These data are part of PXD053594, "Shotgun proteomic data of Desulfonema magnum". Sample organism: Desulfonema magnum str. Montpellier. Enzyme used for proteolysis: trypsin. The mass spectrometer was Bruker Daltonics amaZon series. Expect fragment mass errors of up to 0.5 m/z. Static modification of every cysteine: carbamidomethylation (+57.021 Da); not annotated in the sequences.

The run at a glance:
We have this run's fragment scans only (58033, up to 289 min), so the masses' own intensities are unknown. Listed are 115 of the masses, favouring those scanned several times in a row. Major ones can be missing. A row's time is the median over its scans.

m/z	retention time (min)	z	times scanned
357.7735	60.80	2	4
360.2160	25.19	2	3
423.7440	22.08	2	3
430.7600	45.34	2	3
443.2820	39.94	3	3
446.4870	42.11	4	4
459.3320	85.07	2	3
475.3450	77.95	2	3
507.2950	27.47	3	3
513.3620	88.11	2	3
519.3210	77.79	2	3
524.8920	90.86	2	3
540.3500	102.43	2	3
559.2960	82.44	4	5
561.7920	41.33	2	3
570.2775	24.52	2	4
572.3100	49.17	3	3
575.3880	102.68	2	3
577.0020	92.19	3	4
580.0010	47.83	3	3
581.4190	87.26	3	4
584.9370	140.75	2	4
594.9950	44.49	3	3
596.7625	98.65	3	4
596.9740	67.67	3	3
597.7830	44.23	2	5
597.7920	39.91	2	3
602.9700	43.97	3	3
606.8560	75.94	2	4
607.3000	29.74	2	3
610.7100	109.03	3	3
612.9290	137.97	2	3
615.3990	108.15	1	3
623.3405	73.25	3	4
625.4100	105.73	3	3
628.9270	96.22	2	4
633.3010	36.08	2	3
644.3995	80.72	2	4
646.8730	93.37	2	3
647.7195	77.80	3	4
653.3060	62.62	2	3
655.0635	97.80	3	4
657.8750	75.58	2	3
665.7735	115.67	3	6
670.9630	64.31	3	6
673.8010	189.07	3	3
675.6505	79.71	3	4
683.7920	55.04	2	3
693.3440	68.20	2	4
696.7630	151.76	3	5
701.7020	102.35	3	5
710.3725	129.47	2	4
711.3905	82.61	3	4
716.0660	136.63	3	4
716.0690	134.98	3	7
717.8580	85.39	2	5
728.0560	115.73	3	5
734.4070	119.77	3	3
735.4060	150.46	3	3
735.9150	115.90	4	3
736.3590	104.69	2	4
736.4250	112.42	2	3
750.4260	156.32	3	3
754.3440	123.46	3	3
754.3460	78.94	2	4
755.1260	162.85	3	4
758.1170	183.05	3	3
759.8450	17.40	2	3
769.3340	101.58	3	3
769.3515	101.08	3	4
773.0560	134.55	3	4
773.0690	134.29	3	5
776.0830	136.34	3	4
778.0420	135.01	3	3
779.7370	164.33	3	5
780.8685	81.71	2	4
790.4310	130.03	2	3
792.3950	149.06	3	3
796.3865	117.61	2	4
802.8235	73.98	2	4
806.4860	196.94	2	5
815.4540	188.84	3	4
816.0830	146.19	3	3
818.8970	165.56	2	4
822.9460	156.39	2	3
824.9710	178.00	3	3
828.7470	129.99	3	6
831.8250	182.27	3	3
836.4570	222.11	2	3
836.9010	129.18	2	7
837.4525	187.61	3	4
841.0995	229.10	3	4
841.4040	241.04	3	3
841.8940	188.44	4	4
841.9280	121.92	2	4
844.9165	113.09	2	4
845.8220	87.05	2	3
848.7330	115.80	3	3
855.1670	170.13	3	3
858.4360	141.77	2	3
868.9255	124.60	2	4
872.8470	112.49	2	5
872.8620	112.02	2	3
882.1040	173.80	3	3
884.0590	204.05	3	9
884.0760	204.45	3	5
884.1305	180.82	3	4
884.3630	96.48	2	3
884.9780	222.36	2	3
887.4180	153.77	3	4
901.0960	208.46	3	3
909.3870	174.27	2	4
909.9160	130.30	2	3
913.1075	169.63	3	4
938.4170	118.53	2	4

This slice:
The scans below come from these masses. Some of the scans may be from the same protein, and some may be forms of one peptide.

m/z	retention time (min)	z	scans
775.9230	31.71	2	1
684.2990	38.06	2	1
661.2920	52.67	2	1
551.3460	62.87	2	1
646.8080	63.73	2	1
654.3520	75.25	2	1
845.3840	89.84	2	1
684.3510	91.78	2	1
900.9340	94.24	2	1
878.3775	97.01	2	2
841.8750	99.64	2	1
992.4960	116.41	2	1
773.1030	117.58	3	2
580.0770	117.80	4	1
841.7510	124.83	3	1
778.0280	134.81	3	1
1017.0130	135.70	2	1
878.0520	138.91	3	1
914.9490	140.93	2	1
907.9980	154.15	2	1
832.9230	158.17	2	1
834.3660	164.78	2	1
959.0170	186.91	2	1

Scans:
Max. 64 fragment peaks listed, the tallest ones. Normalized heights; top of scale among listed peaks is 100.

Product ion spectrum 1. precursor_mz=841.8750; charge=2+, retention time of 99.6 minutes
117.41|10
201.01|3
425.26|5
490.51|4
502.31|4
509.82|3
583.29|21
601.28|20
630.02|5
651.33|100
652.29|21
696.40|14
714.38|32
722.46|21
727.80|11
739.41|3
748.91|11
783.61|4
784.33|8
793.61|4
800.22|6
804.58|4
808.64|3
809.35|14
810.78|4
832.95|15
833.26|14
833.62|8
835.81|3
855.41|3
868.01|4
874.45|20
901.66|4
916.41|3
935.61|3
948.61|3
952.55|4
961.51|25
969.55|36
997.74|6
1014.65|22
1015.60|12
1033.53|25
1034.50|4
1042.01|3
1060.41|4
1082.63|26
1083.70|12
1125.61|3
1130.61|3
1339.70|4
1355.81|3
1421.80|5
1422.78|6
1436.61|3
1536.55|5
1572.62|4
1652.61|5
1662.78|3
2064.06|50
Best candidate: DIDASVICSAPEYDK
Conf.: confident
Source protein: propanoyl-CoA C-acyltransferase (dnm_055560, A0A975BR19)
Peak identities:
| m/z | ion |
|---|---|
| 425.26 | y3 |
| 651.33 | y5 |
| 722.46 | y6 |
| 809.35 | y7 |
| 969.55 | y8 |
| 1082.63 | y9 |
| 1339.70 | y12 |
| 727.80 | y13^2+ |
| 784.33 | y14^2+ |
| 502.31 | b5 |
| 601.28 | b6 |
| 714.38 | b7 |
| 874.45 | b8 |
| 961.51 | b9 |
| 1421.80 | b13 |
| 1536.55 | b14 |
| 952.55 | y8-NH3 |
| 1436.61 | y13-H2O |
| 583.29 | b6-H2O |
| 696.40 | b7-H2O |
| 1014.65 | b10-H2O |
| 832.95 | prec-H2O^2+ |
| 652.29 | y5 isotope |
| 1015.60 | b10-H2O isotope |
| 1083.70 | y9 isotope |

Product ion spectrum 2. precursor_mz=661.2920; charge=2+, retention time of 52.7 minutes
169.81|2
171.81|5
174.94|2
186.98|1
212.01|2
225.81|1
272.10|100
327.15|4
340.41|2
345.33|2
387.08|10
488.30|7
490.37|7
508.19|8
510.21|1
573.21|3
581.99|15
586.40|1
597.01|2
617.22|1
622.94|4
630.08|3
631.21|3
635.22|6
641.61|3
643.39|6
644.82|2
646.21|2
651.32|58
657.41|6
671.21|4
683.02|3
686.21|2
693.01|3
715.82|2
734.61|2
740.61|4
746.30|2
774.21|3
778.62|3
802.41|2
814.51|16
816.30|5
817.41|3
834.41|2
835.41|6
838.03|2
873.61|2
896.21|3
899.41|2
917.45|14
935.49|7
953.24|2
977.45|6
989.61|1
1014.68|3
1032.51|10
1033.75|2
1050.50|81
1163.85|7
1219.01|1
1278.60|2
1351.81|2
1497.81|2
Best candidate: GTGEYYYTDPR
Conf.: confident
Source protein: Pyruvate carboxyltransferase family protein (dnm_037070, A0A975GP93)
Peak identities:
| m/z | ion |
|---|---|
| 174.94 | y1 |
| 272.10 | y2 |
| 387.08 | y3 |
| 488.30 | y4 |
| 651.32 | y5 |
| 814.51 | y6 |
| 977.45 | y7 |
| 581.99 | y9^2+ |
| 345.33 | b4 |
| 508.19 | b5 |
| 671.21 | b6 |
| 834.41 | b7 |
| 935.49 | b8 |
| 1050.50 | b9 |
| 327.15 | b4-H2O |
| 490.37 | b5-H2O |
| 816.30 | b7-H2O |
| 917.45 | b8-H2O |
| 1032.51 | b9-H2O |
| 817.41 | b7-H2O isotope |

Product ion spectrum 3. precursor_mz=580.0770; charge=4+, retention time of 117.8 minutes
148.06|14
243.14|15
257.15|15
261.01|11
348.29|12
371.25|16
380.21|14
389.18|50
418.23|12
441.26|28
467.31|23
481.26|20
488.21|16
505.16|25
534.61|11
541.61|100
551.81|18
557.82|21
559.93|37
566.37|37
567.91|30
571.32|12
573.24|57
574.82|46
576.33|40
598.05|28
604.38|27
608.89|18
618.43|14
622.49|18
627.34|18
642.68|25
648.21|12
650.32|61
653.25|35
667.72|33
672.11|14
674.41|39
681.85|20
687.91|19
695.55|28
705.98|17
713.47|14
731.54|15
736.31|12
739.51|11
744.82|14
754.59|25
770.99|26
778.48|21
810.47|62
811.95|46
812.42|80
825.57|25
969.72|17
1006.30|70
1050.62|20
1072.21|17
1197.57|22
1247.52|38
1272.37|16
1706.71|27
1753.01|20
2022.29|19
Best candidate: KQLPVEDPYEDLIPPVIHSK
Conf.: confident
Source protein: Quinone interacting membrane bound oxidoreductase, subunit B (qmoB, A0A975BTP3)
Peak identities:
| m/z | ion |
|---|---|
| 371.25 | y3 |
| 389.18 | y7^2+ |
| 559.93 | y10^2+ |
| 1247.52 | y11 |
| 754.59 | y13^2+ |
| 812.42 | y14^2+ |
| 541.61 | y14^3+ |
| 650.32 | y17^3+ |
| 687.91 | y18^3+ |
| 257.15 | b2 |
| 467.31 | b4 |
| 566.37 | b5 |
| 348.29 | b6^2+ |
| 810.47 | b7 |
| 770.99 | b13^2+ |
| 695.55 | b6 or b18^3+ |

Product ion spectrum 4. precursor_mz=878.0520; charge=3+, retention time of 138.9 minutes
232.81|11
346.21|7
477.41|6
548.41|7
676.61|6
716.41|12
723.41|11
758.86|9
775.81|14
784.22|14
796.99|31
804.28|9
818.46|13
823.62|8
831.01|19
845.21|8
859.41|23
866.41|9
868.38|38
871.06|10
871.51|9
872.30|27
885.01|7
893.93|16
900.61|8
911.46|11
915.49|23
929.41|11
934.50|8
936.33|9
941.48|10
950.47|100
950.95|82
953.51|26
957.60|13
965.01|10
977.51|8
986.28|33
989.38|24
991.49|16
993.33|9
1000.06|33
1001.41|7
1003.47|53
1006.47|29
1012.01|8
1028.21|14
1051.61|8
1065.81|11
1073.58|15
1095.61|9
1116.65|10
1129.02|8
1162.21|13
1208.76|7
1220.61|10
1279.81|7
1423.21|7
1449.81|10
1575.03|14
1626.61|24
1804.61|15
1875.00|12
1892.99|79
Best candidate: ADTAQFVDSAGGDPIAYNVLDSDYK
Conf.: probable
Source protein: Cadherin domain-containing protein, DUF4347 (dnm_038860, A0A975BLU0)
Peak identities:
| m/z | ion |
|---|---|
| 953.51 | y8 |
| 477.41 | y8^2+ |
| 1116.65 | y9 |
| 1626.61 | y15 |
| 950.47 | y18^2+ |
| 1000.06 | y19^2+ |
| 1073.58 | y20^2+ |
| 1006.47 | b10 |
| 758.86 | b16^2+ |
| 1892.99 | b19 |
| 1003.47 | b20^2+ |
| 1162.21 | b23^2+ |
| 936.33 | y8-NH3 |
| 941.48 | y18-H2O^2+ |
| 716.41 | b7-NH3 |
| 989.38 | b10-NH3 |
| 1095.61 | b22-H2O^2+ |
| 723.41 | b15^2+ or y6-NH3 |
| 872.30 | prec-H2O^3+ |

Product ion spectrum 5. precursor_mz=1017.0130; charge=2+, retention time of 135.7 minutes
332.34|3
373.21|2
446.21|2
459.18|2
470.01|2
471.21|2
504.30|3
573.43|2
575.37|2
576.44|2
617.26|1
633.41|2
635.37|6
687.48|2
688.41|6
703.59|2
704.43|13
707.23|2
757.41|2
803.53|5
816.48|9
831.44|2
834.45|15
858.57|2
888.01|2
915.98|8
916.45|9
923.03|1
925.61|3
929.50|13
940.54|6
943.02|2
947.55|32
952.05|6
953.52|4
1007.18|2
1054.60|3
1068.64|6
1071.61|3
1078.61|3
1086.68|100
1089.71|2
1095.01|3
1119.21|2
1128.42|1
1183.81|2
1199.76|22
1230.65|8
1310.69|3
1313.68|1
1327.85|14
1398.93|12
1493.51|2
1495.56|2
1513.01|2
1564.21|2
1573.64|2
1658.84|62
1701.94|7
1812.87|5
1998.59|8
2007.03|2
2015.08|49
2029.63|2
Best candidate: MAGDFLAQLPWVNEEGKK
Conf.: confident
Source protein: Phasin domain-containing protein (dnm_047690, A0A975GPD3)
Peak identities:
| m/z | ion |
|---|---|
| 332.34 | y3 |
| 704.43 | y6 |
| 803.53 | y7 |
| 1086.68 | y9 |
| 1199.76 | y10 |
| 1327.85 | y11 |
| 1398.93 | y12 |
| 1658.84 | y14 |
| 916.45 | y16^2+ |
| 635.37 | b6 |
| 834.45 | b8 |
| 947.55 | b9 |
| 1230.65 | b11 |
| 1701.94 | b15 |
| 573.43 | y5-NH3 |
| 687.48 | y6-NH3 |
| 1068.64 | y9-H2O |
| 1310.69 | y11-NH3 |
| 1812.87 | y16-H2O |
| 504.30 | b5-H2O |
| 688.41 | b7-H2O |
| 816.48 | b8-H2O |
| 929.50 | b9-H2O |

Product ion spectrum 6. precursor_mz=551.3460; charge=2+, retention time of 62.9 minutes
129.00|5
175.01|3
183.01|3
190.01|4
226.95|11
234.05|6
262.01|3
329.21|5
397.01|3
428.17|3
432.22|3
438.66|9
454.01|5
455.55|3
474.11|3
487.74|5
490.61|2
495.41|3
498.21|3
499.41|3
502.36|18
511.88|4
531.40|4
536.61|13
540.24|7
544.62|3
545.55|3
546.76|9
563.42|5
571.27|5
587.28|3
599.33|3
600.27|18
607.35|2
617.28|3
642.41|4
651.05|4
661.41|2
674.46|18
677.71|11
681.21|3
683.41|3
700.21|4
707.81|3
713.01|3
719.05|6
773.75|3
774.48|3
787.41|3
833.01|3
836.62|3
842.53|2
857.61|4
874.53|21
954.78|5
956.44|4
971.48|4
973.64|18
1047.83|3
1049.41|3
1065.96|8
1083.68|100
Best candidate: KVTVGDITIR
Conf.: confident
Source protein: Pyruvate carboxyltransferase family protein (dnm_037070, A0A975GP93)
Peak identities:
| m/z | ion |
|---|---|
| 175.01 | y1 |
| 502.36 | y4 |
| 674.46 | y6 |
| 874.53 | y8 |
| 973.64 | y9 |
| 329.21 | b3 |
| 600.27 | b6 |
| 599.33 | y5-H2O |

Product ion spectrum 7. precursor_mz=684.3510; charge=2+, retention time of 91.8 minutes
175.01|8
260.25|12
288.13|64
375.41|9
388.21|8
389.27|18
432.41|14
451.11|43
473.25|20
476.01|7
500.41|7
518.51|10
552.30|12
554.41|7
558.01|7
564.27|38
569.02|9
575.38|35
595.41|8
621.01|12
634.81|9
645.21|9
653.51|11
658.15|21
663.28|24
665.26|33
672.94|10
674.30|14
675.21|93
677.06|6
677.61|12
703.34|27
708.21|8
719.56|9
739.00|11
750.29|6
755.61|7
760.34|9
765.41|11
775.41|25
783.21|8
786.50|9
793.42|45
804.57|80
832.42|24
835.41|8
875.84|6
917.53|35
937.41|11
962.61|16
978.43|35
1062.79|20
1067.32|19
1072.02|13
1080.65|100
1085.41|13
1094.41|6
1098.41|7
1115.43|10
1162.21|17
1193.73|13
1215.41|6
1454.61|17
Best candidate: TWYITQGETLR
Conf.: confident
Source protein: Cadherin domain-containing protein, DUF4347 (dnm_038860, A0A975BLU0)
Peak identities:
| m/z | ion |
|---|---|
| 175.01 | y1 |
| 389.27 | y3 |
| 518.51 | y4 |
| 575.38 | y5 |
| 703.34 | y6 |
| 804.57 | y7 |
| 917.53 | y8 |
| 1080.65 | y9 |
| 451.11 | b3 |
| 564.27 | b4 |
| 665.26 | b5 |
| 793.42 | b6 |
| 1193.73 | b10 |
| 500.41 | y4-H2O |
| 786.50 | y7-H2O |
| 775.41 | b6-H2O |
| 832.42 | b7-H2O |
| 260.25 | a2 |
| 765.41 | a6 |
| 288.13 | b2 or y2 |
| 675.21 | prec-H2O^2+ |

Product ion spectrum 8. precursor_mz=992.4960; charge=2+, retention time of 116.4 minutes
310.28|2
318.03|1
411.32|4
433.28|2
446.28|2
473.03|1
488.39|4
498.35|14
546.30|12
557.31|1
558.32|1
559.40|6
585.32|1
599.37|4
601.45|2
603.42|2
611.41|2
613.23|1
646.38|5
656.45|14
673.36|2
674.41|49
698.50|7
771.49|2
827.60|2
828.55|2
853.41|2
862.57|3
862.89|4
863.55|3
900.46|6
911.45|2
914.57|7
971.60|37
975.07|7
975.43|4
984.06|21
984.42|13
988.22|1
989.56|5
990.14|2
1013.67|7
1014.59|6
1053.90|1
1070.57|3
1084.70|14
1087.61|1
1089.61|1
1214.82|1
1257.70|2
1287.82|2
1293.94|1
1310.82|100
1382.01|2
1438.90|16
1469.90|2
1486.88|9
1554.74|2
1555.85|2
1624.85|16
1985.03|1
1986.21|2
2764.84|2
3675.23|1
Best candidate: LFVADGAPEIGSESISTYK
Conf.: confident
Source protein: Cadherin domain-containing protein, DUF4347 (dnm_038860, A0A975BLU0)
Peak identities:
| m/z | ion |
|---|---|
| 310.28 | y2 |
| 411.32 | y3 |
| 498.35 | y4 |
| 611.41 | y5 |
| 698.50 | y6 |
| 827.60 | y7 |
| 914.57 | y8 |
| 971.60 | y9 |
| 1084.70 | y10 |
| 1310.82 | y12 |
| 1438.90 | y14 |
| 1624.85 | y16 |
| 862.89 | y17^2+ |
| 546.30 | b5 |
| 603.42 | b6 |
| 674.41 | b7 |
| 771.49 | b8 |
| 900.46 | b9 |
| 1013.67 | b10 |
| 1070.57 | b11 |
| 1486.88 | b15 |
| 656.45 | b7-H2O |
| 1555.85 | b16-H2O |
| 646.38 | a7 |
| 984.42 | prec-NH3^2+ |

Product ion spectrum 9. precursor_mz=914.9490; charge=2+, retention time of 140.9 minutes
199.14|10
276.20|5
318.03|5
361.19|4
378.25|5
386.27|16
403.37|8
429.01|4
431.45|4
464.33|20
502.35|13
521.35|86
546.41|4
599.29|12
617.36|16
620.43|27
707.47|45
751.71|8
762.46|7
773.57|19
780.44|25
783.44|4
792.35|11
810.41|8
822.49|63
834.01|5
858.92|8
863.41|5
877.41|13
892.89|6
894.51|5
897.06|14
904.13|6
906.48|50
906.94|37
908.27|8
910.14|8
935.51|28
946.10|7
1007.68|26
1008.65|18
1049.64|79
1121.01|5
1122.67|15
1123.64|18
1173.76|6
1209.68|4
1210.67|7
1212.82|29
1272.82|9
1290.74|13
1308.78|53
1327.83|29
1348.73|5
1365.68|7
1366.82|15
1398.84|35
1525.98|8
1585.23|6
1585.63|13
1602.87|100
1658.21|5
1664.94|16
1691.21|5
Best candidate: IIGFADYNIDSVGSMVK
Conf.: confident
Source protein: Quinone interacting membrane bound oxidoreductase, subunit B (qmoB, A0A975BTP3)
Peak identities:
| m/z | ion |
|---|---|
| 464.33 | y4 |
| 521.35 | y5 |
| 620.43 | y6 |
| 707.47 | y7 |
| 822.49 | y8 |
| 935.51 | y9 |
| 1049.64 | y10 |
| 1212.82 | y11 |
| 1327.83 | y12 |
| 1398.84 | y13 |
| 773.57 | y14^2+ |
| 1602.87 | y15 |
| 858.92 | y16^2+ |
| 431.45 | b4 |
| 502.35 | b5 |
| 617.36 | b6 |
| 780.44 | b7 |
| 894.51 | b8 |
| 1007.68 | b9 |
| 1122.67 | b10 |
| 1209.68 | b11 |
| 1308.78 | b12 |
| 1365.68 | b13 |
| 599.29 | b6-H2O |
| 762.46 | b7-H2O |
| 877.41 | b8-NH3 |
| 1290.74 | b12-H2O |
| 1348.73 | b13-NH3 |
| 1664.94 | b16-H2O |
| 199.14 | a2 |
| 403.37 | a4 |
| 906.94 | prec-NH3^2+ |
| 1008.65 | b9 isotope |

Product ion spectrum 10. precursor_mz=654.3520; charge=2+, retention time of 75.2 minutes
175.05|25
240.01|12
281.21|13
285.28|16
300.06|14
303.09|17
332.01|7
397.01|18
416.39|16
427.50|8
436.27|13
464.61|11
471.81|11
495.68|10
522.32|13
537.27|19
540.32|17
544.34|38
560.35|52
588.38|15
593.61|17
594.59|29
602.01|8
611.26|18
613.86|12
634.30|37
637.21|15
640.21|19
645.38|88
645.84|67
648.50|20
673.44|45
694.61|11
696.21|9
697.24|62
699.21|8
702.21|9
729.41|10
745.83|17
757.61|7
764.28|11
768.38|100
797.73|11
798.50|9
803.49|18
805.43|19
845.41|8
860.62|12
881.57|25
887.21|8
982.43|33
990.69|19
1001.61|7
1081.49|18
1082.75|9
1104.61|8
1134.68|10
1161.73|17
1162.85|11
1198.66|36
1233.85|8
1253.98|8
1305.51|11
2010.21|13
Best candidate: IIVTLACTECK
Conf.: confident
Source protein: Large ribosomal subunit protein bL33 (rpmG, A0A975BHG4)
Peak identities:
| m/z | ion |
|---|---|
| 436.27 | y3 |
| 537.27 | y4 |
| 697.24 | y5 |
| 768.38 | y6 |
| 881.57 | y7 |
| 982.43 | y8 |
| 1081.49 | y9 |
| 540.32 | b5 |
| 1001.61 | b9 |
| 522.32 | b5-H2O |
| 645.38 | prec-H2O^2+ |

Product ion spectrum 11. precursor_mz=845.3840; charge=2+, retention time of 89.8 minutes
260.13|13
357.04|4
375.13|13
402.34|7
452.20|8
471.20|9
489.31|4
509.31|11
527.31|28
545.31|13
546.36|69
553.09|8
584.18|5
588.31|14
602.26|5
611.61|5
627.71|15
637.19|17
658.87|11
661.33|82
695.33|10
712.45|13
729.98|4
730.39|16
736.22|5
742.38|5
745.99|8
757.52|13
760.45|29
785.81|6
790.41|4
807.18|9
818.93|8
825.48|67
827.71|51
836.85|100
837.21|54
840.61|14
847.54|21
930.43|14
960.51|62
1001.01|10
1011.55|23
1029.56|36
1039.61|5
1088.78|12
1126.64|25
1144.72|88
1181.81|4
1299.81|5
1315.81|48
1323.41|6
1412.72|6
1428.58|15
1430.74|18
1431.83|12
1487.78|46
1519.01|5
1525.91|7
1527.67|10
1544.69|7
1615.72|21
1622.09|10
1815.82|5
Best candidate: SDGDGLGQISVDGNDIK
Conf.: confident
Source protein: Cadherin domain-containing protein, DUF4347 (dnm_038860, A0A975BLU0)
Peak identities:
| m/z | ion |
|---|---|
| 489.31 | y4 |
| 546.36 | y5 |
| 661.33 | y6 |
| 760.45 | y7 |
| 847.54 | y8 |
| 960.51 | y9 |
| 1088.78 | y10 |
| 1315.81 | y13 |
| 1487.78 | y15 |
| 375.13 | b4 |
| 545.31 | b6 |
| 602.26 | b7 |
| 730.39 | b8 |
| 930.43 | b10 |
| 1029.56 | b11 |
| 1144.72 | b12 |
| 471.20 | y4-H2O |
| 742.38 | y7-H2O |
| 357.04 | b4-H2O |
| 527.31 | b6-H2O |
| 584.18 | b7-H2O |
| 712.45 | b8-H2O |
| 825.48 | b9-H2O |
| 1011.55 | b11-H2O |
| 1126.64 | b12-H2O |
| 1525.91 | b16-H2O |
| 260.13 | b3 or y2 |
| 1430.74 | y14 or b15 |
| 836.85 | prec-H2O^2+ |

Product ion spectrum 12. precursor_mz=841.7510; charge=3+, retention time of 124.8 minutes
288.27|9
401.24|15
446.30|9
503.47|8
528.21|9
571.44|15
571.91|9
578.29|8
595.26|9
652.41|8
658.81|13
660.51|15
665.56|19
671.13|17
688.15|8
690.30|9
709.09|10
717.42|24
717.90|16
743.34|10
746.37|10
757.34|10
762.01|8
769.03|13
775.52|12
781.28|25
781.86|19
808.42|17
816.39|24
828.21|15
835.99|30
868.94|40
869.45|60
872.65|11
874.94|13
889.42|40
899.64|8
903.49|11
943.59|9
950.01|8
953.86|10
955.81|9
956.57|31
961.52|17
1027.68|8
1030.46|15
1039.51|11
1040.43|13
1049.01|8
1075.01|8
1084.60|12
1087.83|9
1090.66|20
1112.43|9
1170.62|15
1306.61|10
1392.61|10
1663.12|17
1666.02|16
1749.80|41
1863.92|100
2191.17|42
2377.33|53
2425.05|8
Best candidate: GSVMGVSKN[+0.9840]GDGMIVEADDTLLGEK
Conf.: probable
Source protein: Quinone interacting membrane bound oxidoreductase, subunit B (qmoB, A0A975BTP3)
Peak identities:
| m/z | ion |
|---|---|
| 446.30 | y4 |
| 660.51 | y6 |
| 775.52 | y7 |
| 961.52 | y9 |
| 1090.66 | y10 |
| 889.42 | y17^2+ |
| 953.86 | y18^2+ |
| 1075.01 | y21^2+ |
| 781.86 | b16^2+ |
| 874.94 | b18^2+ |
| 1863.92 | b19 |
| 1039.51 | b21^2+ |
| 2191.17 | b22 |
| 2377.33 | b24 |
| 872.65 | y8-H2O |
| 943.59 | y9-H2O |
| 808.42 | b17-H2O^2+ |
| 503.47 | a6 |
| 746.37 | b8 or y14^2+ |
| 835.99 | prec-H2O^3+ |

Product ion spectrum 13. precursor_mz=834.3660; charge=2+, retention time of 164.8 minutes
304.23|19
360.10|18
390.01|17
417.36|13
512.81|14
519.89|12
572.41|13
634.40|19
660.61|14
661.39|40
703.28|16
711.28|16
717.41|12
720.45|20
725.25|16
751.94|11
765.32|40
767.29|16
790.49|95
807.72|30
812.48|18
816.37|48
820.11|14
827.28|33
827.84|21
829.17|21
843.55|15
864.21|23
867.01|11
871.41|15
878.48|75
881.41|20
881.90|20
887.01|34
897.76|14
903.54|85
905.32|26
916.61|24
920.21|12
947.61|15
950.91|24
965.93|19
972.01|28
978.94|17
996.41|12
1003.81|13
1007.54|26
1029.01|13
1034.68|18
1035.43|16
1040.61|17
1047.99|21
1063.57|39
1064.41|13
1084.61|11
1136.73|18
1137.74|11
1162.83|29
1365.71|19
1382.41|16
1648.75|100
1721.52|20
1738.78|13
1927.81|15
Best candidate: LDFEEMIEEDLER
Conf.: confident
Source protein: Chaperone protein, DnaK-like (dnm_020320, A0A975BHV4)
Peak identities:
| m/z | ion |
|---|---|
| 304.23 | y2 |
| 417.36 | y3 |
| 661.39 | y5 |
| 790.49 | y6 |
| 903.54 | y7 |
| 1034.68 | y8 |
| 720.45 | y11^2+ |
| 634.40 | b5 |
| 765.32 | b6 |
| 878.48 | b7 |
| 1007.54 | b8 |

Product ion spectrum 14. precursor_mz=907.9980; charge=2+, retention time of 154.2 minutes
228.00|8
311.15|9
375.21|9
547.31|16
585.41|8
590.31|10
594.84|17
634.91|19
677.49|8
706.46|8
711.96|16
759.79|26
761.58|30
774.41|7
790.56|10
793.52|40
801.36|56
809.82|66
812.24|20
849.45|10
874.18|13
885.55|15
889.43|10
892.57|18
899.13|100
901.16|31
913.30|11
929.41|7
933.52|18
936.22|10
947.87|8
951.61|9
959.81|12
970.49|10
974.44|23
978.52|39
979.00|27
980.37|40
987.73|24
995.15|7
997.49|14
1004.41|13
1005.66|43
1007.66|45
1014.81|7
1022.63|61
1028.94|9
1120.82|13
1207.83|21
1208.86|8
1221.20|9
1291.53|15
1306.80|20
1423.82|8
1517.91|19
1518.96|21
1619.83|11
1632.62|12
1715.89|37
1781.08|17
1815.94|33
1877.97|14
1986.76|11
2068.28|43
Best candidate: VPTPNVSIVDFVATVEK
Conf.: confident
Source protein: Glyceraldehyde-3-phosphate dehydrogenase (gap, A0A975GN32)
Peak identities:
| m/z | ion |
|---|---|
| 375.21 | y3 |
| 547.31 | y5 |
| 793.52 | y7 |
| 1007.66 | y9 |
| 1120.82 | y10 |
| 1207.83 | y11 |
| 1306.80 | y12 |
| 1517.91 | y14 |
| 759.79 | y14^2+ |
| 809.82 | y15^2+ |
| 1715.89 | y16 |
| 1022.63 | b10 |
| 590.31 | b6-H2O |
| 677.49 | b7-H2O |
| 790.56 | b8-H2O |
| 1005.66 | b10-NH3 |
| 1423.82 | b14-NH3 |
| 899.13 | prec-H2O^2+ |
| 1208.86 | y11 isotope |
| 1518.96 | y14 isotope |

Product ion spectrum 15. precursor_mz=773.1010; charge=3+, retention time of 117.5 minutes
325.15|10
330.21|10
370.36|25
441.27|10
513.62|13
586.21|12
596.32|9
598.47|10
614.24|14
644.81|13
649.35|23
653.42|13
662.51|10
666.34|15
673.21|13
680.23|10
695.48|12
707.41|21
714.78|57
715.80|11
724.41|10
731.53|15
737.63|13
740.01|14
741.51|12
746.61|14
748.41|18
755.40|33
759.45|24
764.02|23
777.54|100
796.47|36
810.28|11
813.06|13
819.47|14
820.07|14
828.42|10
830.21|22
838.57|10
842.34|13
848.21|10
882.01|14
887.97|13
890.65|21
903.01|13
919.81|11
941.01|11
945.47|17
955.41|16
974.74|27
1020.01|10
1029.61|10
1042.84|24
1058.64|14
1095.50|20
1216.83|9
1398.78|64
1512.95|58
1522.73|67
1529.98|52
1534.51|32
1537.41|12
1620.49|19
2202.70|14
Best candidate: KQLPVEDPYEDLIPPVIHSK
Conf.: probable
Source protein: Quinone interacting membrane bound oxidoreductase, subunit B (qmoB, A0A975BTP3)
Peak identities:
| m/z | ion |
|---|---|
| 777.54 | y7 |
| 890.65 | y8 |
| 974.74 | y17^2+ |
| 1095.50 | y19^2+ |
| 370.36 | b3 |
| 695.48 | b6 |
| 714.78 | b12^2+ |
| 819.47 | b14^2+ |
| 1042.84 | b18^2+ |
| 662.51 | y6-H2O |
| 759.45 | y7-H2O |

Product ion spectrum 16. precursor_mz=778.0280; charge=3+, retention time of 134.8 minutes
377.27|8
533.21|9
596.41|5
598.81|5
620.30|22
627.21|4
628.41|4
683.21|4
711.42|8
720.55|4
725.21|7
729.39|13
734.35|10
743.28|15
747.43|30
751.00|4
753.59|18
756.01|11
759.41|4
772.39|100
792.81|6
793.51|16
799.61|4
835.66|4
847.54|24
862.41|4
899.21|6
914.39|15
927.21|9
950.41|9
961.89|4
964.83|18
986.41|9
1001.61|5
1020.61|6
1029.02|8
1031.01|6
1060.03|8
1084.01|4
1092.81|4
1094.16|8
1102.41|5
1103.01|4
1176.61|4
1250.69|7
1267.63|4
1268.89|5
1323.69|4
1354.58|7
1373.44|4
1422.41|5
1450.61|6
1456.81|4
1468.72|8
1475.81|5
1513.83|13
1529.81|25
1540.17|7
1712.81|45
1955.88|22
Best candidate: KTLFENAFNAMSMVQDQTEK
Conf.: confident
Source protein: Phasin domain-containing protein (dnm_047690, A0A975GPD3)
Peak identities:
| m/z | ion |
|---|---|
| 377.27 | y3 |
| 620.30 | y5 |
| 847.54 | y7 |
| 598.81 | y10^2+ |
| 1102.41 | y19^2+ |
| 1354.58 | b12 |
| 743.28 | b13^2+ |
| 792.81 | b14^2+ |
| 1712.81 | b15 |
| 914.39 | b16^2+ |
| 1955.88 | b17 |
| 1029.02 | b18^2+ |
| 756.01 | y13-H2O^2+ |
| 986.41 | y17-H2O^2+ |
| 734.35 | b13-H2O^2+ |
| 533.21 | y9^2+ or b9^2+ |
| 772.39 | prec-H2O^3+ |

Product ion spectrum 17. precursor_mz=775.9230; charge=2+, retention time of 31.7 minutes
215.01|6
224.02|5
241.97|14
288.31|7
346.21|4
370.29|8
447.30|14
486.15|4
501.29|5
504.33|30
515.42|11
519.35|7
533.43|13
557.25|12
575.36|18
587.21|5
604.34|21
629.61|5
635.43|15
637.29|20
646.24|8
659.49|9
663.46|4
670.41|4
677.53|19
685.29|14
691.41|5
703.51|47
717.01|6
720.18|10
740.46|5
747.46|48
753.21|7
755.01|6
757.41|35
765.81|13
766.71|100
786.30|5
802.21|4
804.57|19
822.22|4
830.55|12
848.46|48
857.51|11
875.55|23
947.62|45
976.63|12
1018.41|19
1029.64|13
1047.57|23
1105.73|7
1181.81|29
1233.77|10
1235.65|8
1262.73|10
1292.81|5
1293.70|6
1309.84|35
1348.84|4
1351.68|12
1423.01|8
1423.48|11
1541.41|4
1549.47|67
Best candidate: IKQYAVTATAGENGK
Conf.: confident
Source protein: Bacterial repeat domain-containing protein (dnm_093440, A0A975BXQ6)
Peak identities:
| m/z | ion |
|---|---|
| 447.30 | y4 |
| 504.33 | y5 |
| 575.36 | y6 |
| 747.46 | y8 |
| 848.46 | y9 |
| 947.62 | y10 |
| 1181.81 | y12 |
| 1309.84 | y13 |
| 370.29 | b3 |
| 533.43 | b4 |
| 604.34 | b5 |
| 703.51 | b6 |
| 804.57 | b7 |
| 875.55 | b8 |
| 976.63 | b9 |
| 1047.57 | b10 |
| 1233.77 | b12 |
| 557.25 | y6-H2O |
| 830.55 | y9-H2O |
| 1292.81 | y13-NH3 |
| 515.42 | b4-H2O |
| 857.51 | b8-H2O |
| 1029.64 | b10-H2O |
| 766.71 | prec-H2O^2+ |

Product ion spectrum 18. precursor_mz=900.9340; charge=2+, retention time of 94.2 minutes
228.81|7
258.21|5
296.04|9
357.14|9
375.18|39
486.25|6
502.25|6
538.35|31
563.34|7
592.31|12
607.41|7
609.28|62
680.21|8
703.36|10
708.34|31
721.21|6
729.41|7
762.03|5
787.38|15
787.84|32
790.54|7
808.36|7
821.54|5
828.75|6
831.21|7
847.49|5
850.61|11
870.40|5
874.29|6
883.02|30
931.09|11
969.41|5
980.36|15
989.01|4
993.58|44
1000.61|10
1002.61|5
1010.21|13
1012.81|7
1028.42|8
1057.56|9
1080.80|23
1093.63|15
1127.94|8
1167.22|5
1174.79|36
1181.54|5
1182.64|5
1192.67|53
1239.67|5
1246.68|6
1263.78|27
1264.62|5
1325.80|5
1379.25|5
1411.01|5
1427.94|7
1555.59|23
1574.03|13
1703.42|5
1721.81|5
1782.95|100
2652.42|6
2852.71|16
Best candidate: NITFSGTSGDIVAYNNK
Conf.: confident
Source protein: Cadherin domain-containing protein, DUF4347 (dnm_038860, A0A975BLU0)
Peak identities:
| m/z | ion |
|---|---|
| 375.18 | y3 |
| 538.35 | y4 |
| 609.28 | y5 |
| 708.34 | y6 |
| 821.54 | y7 |
| 993.58 | y9 |
| 1080.80 | y10 |
| 1181.54 | y11 |
| 1325.80 | y13 |
| 1574.03 | y15 |
| 787.84 | y15^2+ |
| 563.34 | b5 |
| 721.21 | b7 |
| 808.36 | b8 |
| 980.36 | b10 |
| 1093.63 | b11 |
| 1192.67 | b12 |
| 1263.78 | b13 |
| 357.14 | y3-H2O |
| 703.36 | b7-H2O |
| 790.54 | b8-H2O |
| 847.49 | b9-H2O |
| 1174.79 | b12-H2O |
| 1246.68 | b13-NH3 |
| 592.31 | a6 or y5-NH3 |
| 1264.62 | b13 isotope |

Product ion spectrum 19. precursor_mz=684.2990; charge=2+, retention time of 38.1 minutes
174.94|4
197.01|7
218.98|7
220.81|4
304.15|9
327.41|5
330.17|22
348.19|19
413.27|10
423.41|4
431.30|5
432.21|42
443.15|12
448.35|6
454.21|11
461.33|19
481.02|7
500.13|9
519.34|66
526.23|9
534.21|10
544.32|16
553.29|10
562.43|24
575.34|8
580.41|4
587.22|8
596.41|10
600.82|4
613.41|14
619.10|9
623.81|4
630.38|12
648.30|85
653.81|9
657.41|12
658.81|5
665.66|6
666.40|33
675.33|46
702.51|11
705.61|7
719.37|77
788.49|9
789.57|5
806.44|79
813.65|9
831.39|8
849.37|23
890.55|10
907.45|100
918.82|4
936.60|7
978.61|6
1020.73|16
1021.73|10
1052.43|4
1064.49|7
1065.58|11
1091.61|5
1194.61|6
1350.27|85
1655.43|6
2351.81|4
Best candidate: MSEITSAESQER
Conf.: confident
Source protein: propanoyl-CoA C-acyltransferase (dnm_055560, A0A975BR19)
Peak identities:
| m/z | ion |
|---|---|
| 304.15 | y2 |
| 432.21 | y3 |
| 519.34 | y4 |
| 648.30 | y5 |
| 719.37 | y6 |
| 806.44 | y7 |
| 907.45 | y8 |
| 454.21 | y8^2+ |
| 1020.73 | y9 |
| 575.34 | y10^2+ |
| 619.10 | y11^2+ |
| 348.19 | b3 |
| 461.33 | b4 |
| 562.43 | b5 |
| 849.37 | b8 |
| 936.60 | b9 |
| 1064.49 | b10 |
| 630.38 | y5-H2O |
| 788.49 | y7-H2O |
| 330.17 | b3-H2O |
| 443.15 | b4-H2O |
| 544.32 | b5-H2O |
| 831.39 | b8-H2O |
| 534.21 | a5 |
| 702.51 | b7-H2O or y6-NH3 |
| 675.33 | prec-H2O^2+ |
| 789.57 | y7-H2O isotope |
| 1021.73 | y9 isotope |

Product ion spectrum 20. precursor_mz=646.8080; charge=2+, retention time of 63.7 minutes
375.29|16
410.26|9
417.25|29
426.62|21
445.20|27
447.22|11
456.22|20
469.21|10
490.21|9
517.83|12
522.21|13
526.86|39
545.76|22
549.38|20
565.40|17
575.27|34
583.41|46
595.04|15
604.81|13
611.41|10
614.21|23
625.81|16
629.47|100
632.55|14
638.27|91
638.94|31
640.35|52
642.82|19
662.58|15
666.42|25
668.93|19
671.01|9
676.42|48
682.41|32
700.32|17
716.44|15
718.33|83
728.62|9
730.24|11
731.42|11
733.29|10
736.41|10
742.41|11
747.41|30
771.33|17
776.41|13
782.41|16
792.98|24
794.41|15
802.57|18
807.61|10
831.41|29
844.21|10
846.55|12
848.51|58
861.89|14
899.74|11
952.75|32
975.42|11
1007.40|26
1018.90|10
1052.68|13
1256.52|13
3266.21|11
Compared with scan 17, the neutral mass is about 258.23 Da lighter. Shared peaks include scan 17's y4, y6, y8 and y9. Shifted by that mass: that scan's b6 to 445.20 (b4 here), b9 to 718.33 (b7 here), b12 to 975.42 (b10 here).
Best candidate: [-17.0265]-QYAVTATAGENGK
Conf.: confident
Source protein: Bacterial repeat domain-containing protein (dnm_093440, A0A975BXQ6)
Peak identities:
| m/z | ion |
|---|---|
| 447.22 | y4 |
| 575.27 | y6 |
| 676.42 | y7 |
| 747.41 | y8 |
| 848.51 | y9 |
| 445.20 | b4 |
| 718.33 | b7 |
| 846.55 | b9 |
| 975.42 | b10 |
| 730.24 | y8-NH3 |
| 831.41 | y9-NH3 |
| 700.32 | b7-H2O |
| 771.33 | b8-H2O |
| 417.25 | a4 |
| 638.27 | prec-H2O^2+ |

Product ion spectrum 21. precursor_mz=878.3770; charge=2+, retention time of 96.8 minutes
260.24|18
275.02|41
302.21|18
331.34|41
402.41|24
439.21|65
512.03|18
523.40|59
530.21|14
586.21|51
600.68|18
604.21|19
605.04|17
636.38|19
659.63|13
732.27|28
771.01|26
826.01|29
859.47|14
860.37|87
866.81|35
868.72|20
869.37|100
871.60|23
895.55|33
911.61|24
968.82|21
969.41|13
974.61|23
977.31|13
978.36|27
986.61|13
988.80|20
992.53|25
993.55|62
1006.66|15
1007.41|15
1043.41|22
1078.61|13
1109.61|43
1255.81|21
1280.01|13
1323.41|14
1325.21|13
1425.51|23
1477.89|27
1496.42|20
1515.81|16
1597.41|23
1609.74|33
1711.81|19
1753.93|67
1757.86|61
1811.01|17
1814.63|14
Best candidate: SMTIDESMEDASGAALK
Conf.: confident
Source protein: Quinone interacting membrane bound oxidoreductase, subunit B (qmoB, A0A975BTP3)
Peak identities:
| m/z | ion |
|---|---|
| 260.24 | y2 |
| 331.34 | y3 |
| 402.41 | y4 |
| 992.53 | y10 |
| 895.55 | b8 |
| 1425.51 | b14 |
| 1609.74 | b16 |
| 974.61 | y10-H2O |
| 826.01 | y16-H2O^2+ |
| 302.21 | b3-H2O |
| 530.21 | b5-H2O |
| 869.37 | prec-H2O^2+ |

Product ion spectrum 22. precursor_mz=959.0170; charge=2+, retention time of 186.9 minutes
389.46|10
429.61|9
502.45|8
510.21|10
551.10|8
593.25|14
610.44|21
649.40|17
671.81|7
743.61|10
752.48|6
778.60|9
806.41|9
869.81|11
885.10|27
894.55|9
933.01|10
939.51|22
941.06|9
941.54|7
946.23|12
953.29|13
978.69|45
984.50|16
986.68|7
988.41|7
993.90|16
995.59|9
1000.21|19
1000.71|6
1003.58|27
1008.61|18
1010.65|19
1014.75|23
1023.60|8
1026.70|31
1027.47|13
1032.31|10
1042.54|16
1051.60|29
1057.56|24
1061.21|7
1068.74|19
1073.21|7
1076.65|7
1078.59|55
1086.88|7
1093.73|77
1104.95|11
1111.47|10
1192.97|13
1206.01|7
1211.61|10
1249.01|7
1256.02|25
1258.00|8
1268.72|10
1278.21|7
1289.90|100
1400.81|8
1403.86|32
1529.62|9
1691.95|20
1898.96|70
Best candidate: LLSSLNPVDSLEFLLEK
Conf.: confident
Source protein: Transcription termination factor Rho (rho, A0A975BNJ8)
Peak identities:
| m/z | ion |
|---|---|
| 389.46 | y3 |
| 502.45 | y4 |
| 649.40 | y5 |
| 778.60 | y6 |
| 978.69 | y8 |
| 1093.73 | y9 |
| 1289.90 | y11 |
| 1403.86 | y12 |
| 939.51 | b9 |
| 1026.70 | b10 |
| 1268.72 | b12 |
| 1076.65 | y9-NH3 |
| 610.44 | b6-H2O |
| 1008.61 | b10-H2O |

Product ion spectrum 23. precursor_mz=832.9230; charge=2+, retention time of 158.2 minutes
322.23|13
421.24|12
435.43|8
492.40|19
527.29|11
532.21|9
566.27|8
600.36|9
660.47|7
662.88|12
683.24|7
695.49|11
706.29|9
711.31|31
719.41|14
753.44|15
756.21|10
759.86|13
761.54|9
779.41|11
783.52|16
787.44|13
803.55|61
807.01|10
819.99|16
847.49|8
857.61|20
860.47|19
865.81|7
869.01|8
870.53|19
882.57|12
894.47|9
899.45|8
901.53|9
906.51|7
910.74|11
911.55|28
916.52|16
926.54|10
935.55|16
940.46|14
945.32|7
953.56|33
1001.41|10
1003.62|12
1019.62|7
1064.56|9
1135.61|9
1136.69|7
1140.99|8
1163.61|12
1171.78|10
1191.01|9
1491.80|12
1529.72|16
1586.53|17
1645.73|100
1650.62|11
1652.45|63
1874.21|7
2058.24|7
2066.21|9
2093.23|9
Best candidate: DLGVDIVAECTGLFR
Conf.: probable
Source protein: Glyceraldehyde-3-phosphate dehydrogenase (gap, A0A975GN32)
Peak identities:
| m/z | ion |
|---|---|
| 322.23 | y2 |
| 435.43 | y3 |
| 492.40 | y4 |
| 753.44 | y6 |
| 882.57 | y7 |
| 953.56 | y8 |
| 783.52 | b8 |
| 935.55 | y8-H2O |
| 894.47 | b9-H2O |

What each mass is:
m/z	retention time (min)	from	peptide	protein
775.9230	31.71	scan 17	IKQYAVTATAGENGK	Bacterial repeat domain-containing protein (A0A975BXQ6)
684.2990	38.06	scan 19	MSEITSAESQER	propanoyl-CoA C-acyltransferase (A0A975BR19)
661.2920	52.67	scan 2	GTGEYYYTDPR	Pyruvate carboxyltransferase family protein (A0A975GP93)
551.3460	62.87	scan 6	KVTVGDITIR	Pyruvate carboxyltransferase family protein (A0A975GP93)
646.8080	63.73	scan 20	[-17.0265]-QYAVTATAGENGK	Bacterial repeat domain-containing protein (A0A975BXQ6)
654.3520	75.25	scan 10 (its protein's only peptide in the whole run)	IIVTLACTECK	rpmG (rests on one peptide)
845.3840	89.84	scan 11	SDGDGLGQISVDGNDIK	Cadherin domain-containing protein, DUF4347 (A0A975BLU0)
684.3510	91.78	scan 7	TWYITQGETLR	Cadherin domain-containing protein, DUF4347 (A0A975BLU0)
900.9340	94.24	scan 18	NITFSGTSGDIVAYNNK	Cadherin domain-containing protein, DUF4347 (A0A975BLU0)
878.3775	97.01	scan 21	SMTIDESMEDASGAALK	qmoB
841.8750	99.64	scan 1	DIDASVICSAPEYDK	propanoyl-CoA C-acyltransferase (A0A975BR19)
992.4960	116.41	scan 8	LFVADGAPEIGSESISTYK	Cadherin domain-containing protein, DUF4347 (A0A975BLU0)
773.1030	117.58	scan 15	KQLPVEDPYEDLIPPVIHSK	qmoB
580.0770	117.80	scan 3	KQLPVEDPYEDLIPPVIHSK	qmoB
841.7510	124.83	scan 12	GSVMGVSKN[+0.9840]GDGMIVEADDTLLGEK	qmoB
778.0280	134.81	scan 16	KTLFENAFNAMSMVQDQTEK	Phasin domain-containing protein (A0A975GPD3)
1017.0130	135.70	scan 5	MAGDFLAQLPWVNEEGKK	Phasin domain-containing protein (A0A975GPD3)
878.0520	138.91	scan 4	ADTAQFVDSAGGDPIAYNVLDSDYK	Cadherin domain-containing protein, DUF4347 (A0A975BLU0)
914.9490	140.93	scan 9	IIGFADYNIDSVGSMVK	qmoB
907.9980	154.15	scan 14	VPTPNVSIVDFVATVEK	gap
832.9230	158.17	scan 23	DLGVDIVAECTGLFR	gap
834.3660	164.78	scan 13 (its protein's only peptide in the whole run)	LDFEEMIEEDLER	Chaperone protein, DnaK-like (A0A975BHV4) (rests on one peptide)
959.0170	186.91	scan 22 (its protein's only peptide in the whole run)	LLSSLNPVDSLEFLLEK	rho (rests on one peptide)

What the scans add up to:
- Scans 1 and 19: 2 peptides of propanoyl-CoA C-acyltransferase (dnm_055560, A0A975BR19). These scans cover residues 43-57 and 113-124 of its 388 residues.
- Scans 2 and 6: 2 peptides of Pyruvate carboxyltransferase family protein (dnm_037070, A0A975GP93). These scans cover residues 16-25 and 281-291 of its 389 residues.
- Scans 3, 9, 12, 15 and 21: 4 peptides of Quinone interacting membrane bound oxidoreductase, subunit B (qmoB, A0A975BTP3). These scans cover residues 191-210, 429-453, 522-538 and 613-629 of its 778 residues.
- Scans 4, 7, 8, 11 and 18: 5 peptides of Cadherin domain-containing protein, DUF4347 (dnm_038860, A0A975BLU0). These scans cover residues 694-704, 806-830, 1034-1052, 5411-5427 and 5736-5752 of its 6794 residues.
- Scans 5 and 16: 2 peptides of Phasin domain-containing protein (dnm_047690, A0A975GPD3). These scans cover residues 16-53 of its 87 residues.
- Scans 14 and 23: 2 peptides of Glyceraldehyde-3-phosphate dehydrogenase (gap, A0A975GN32). These scans cover residues 87-101 and 234-250 of its 334 residues.
- Scans 17 and 20: 2 peptides of Bacterial repeat domain-containing protein (dnm_093440, A0A975BXQ6). These scans cover residues 341-355 of its 700 residues.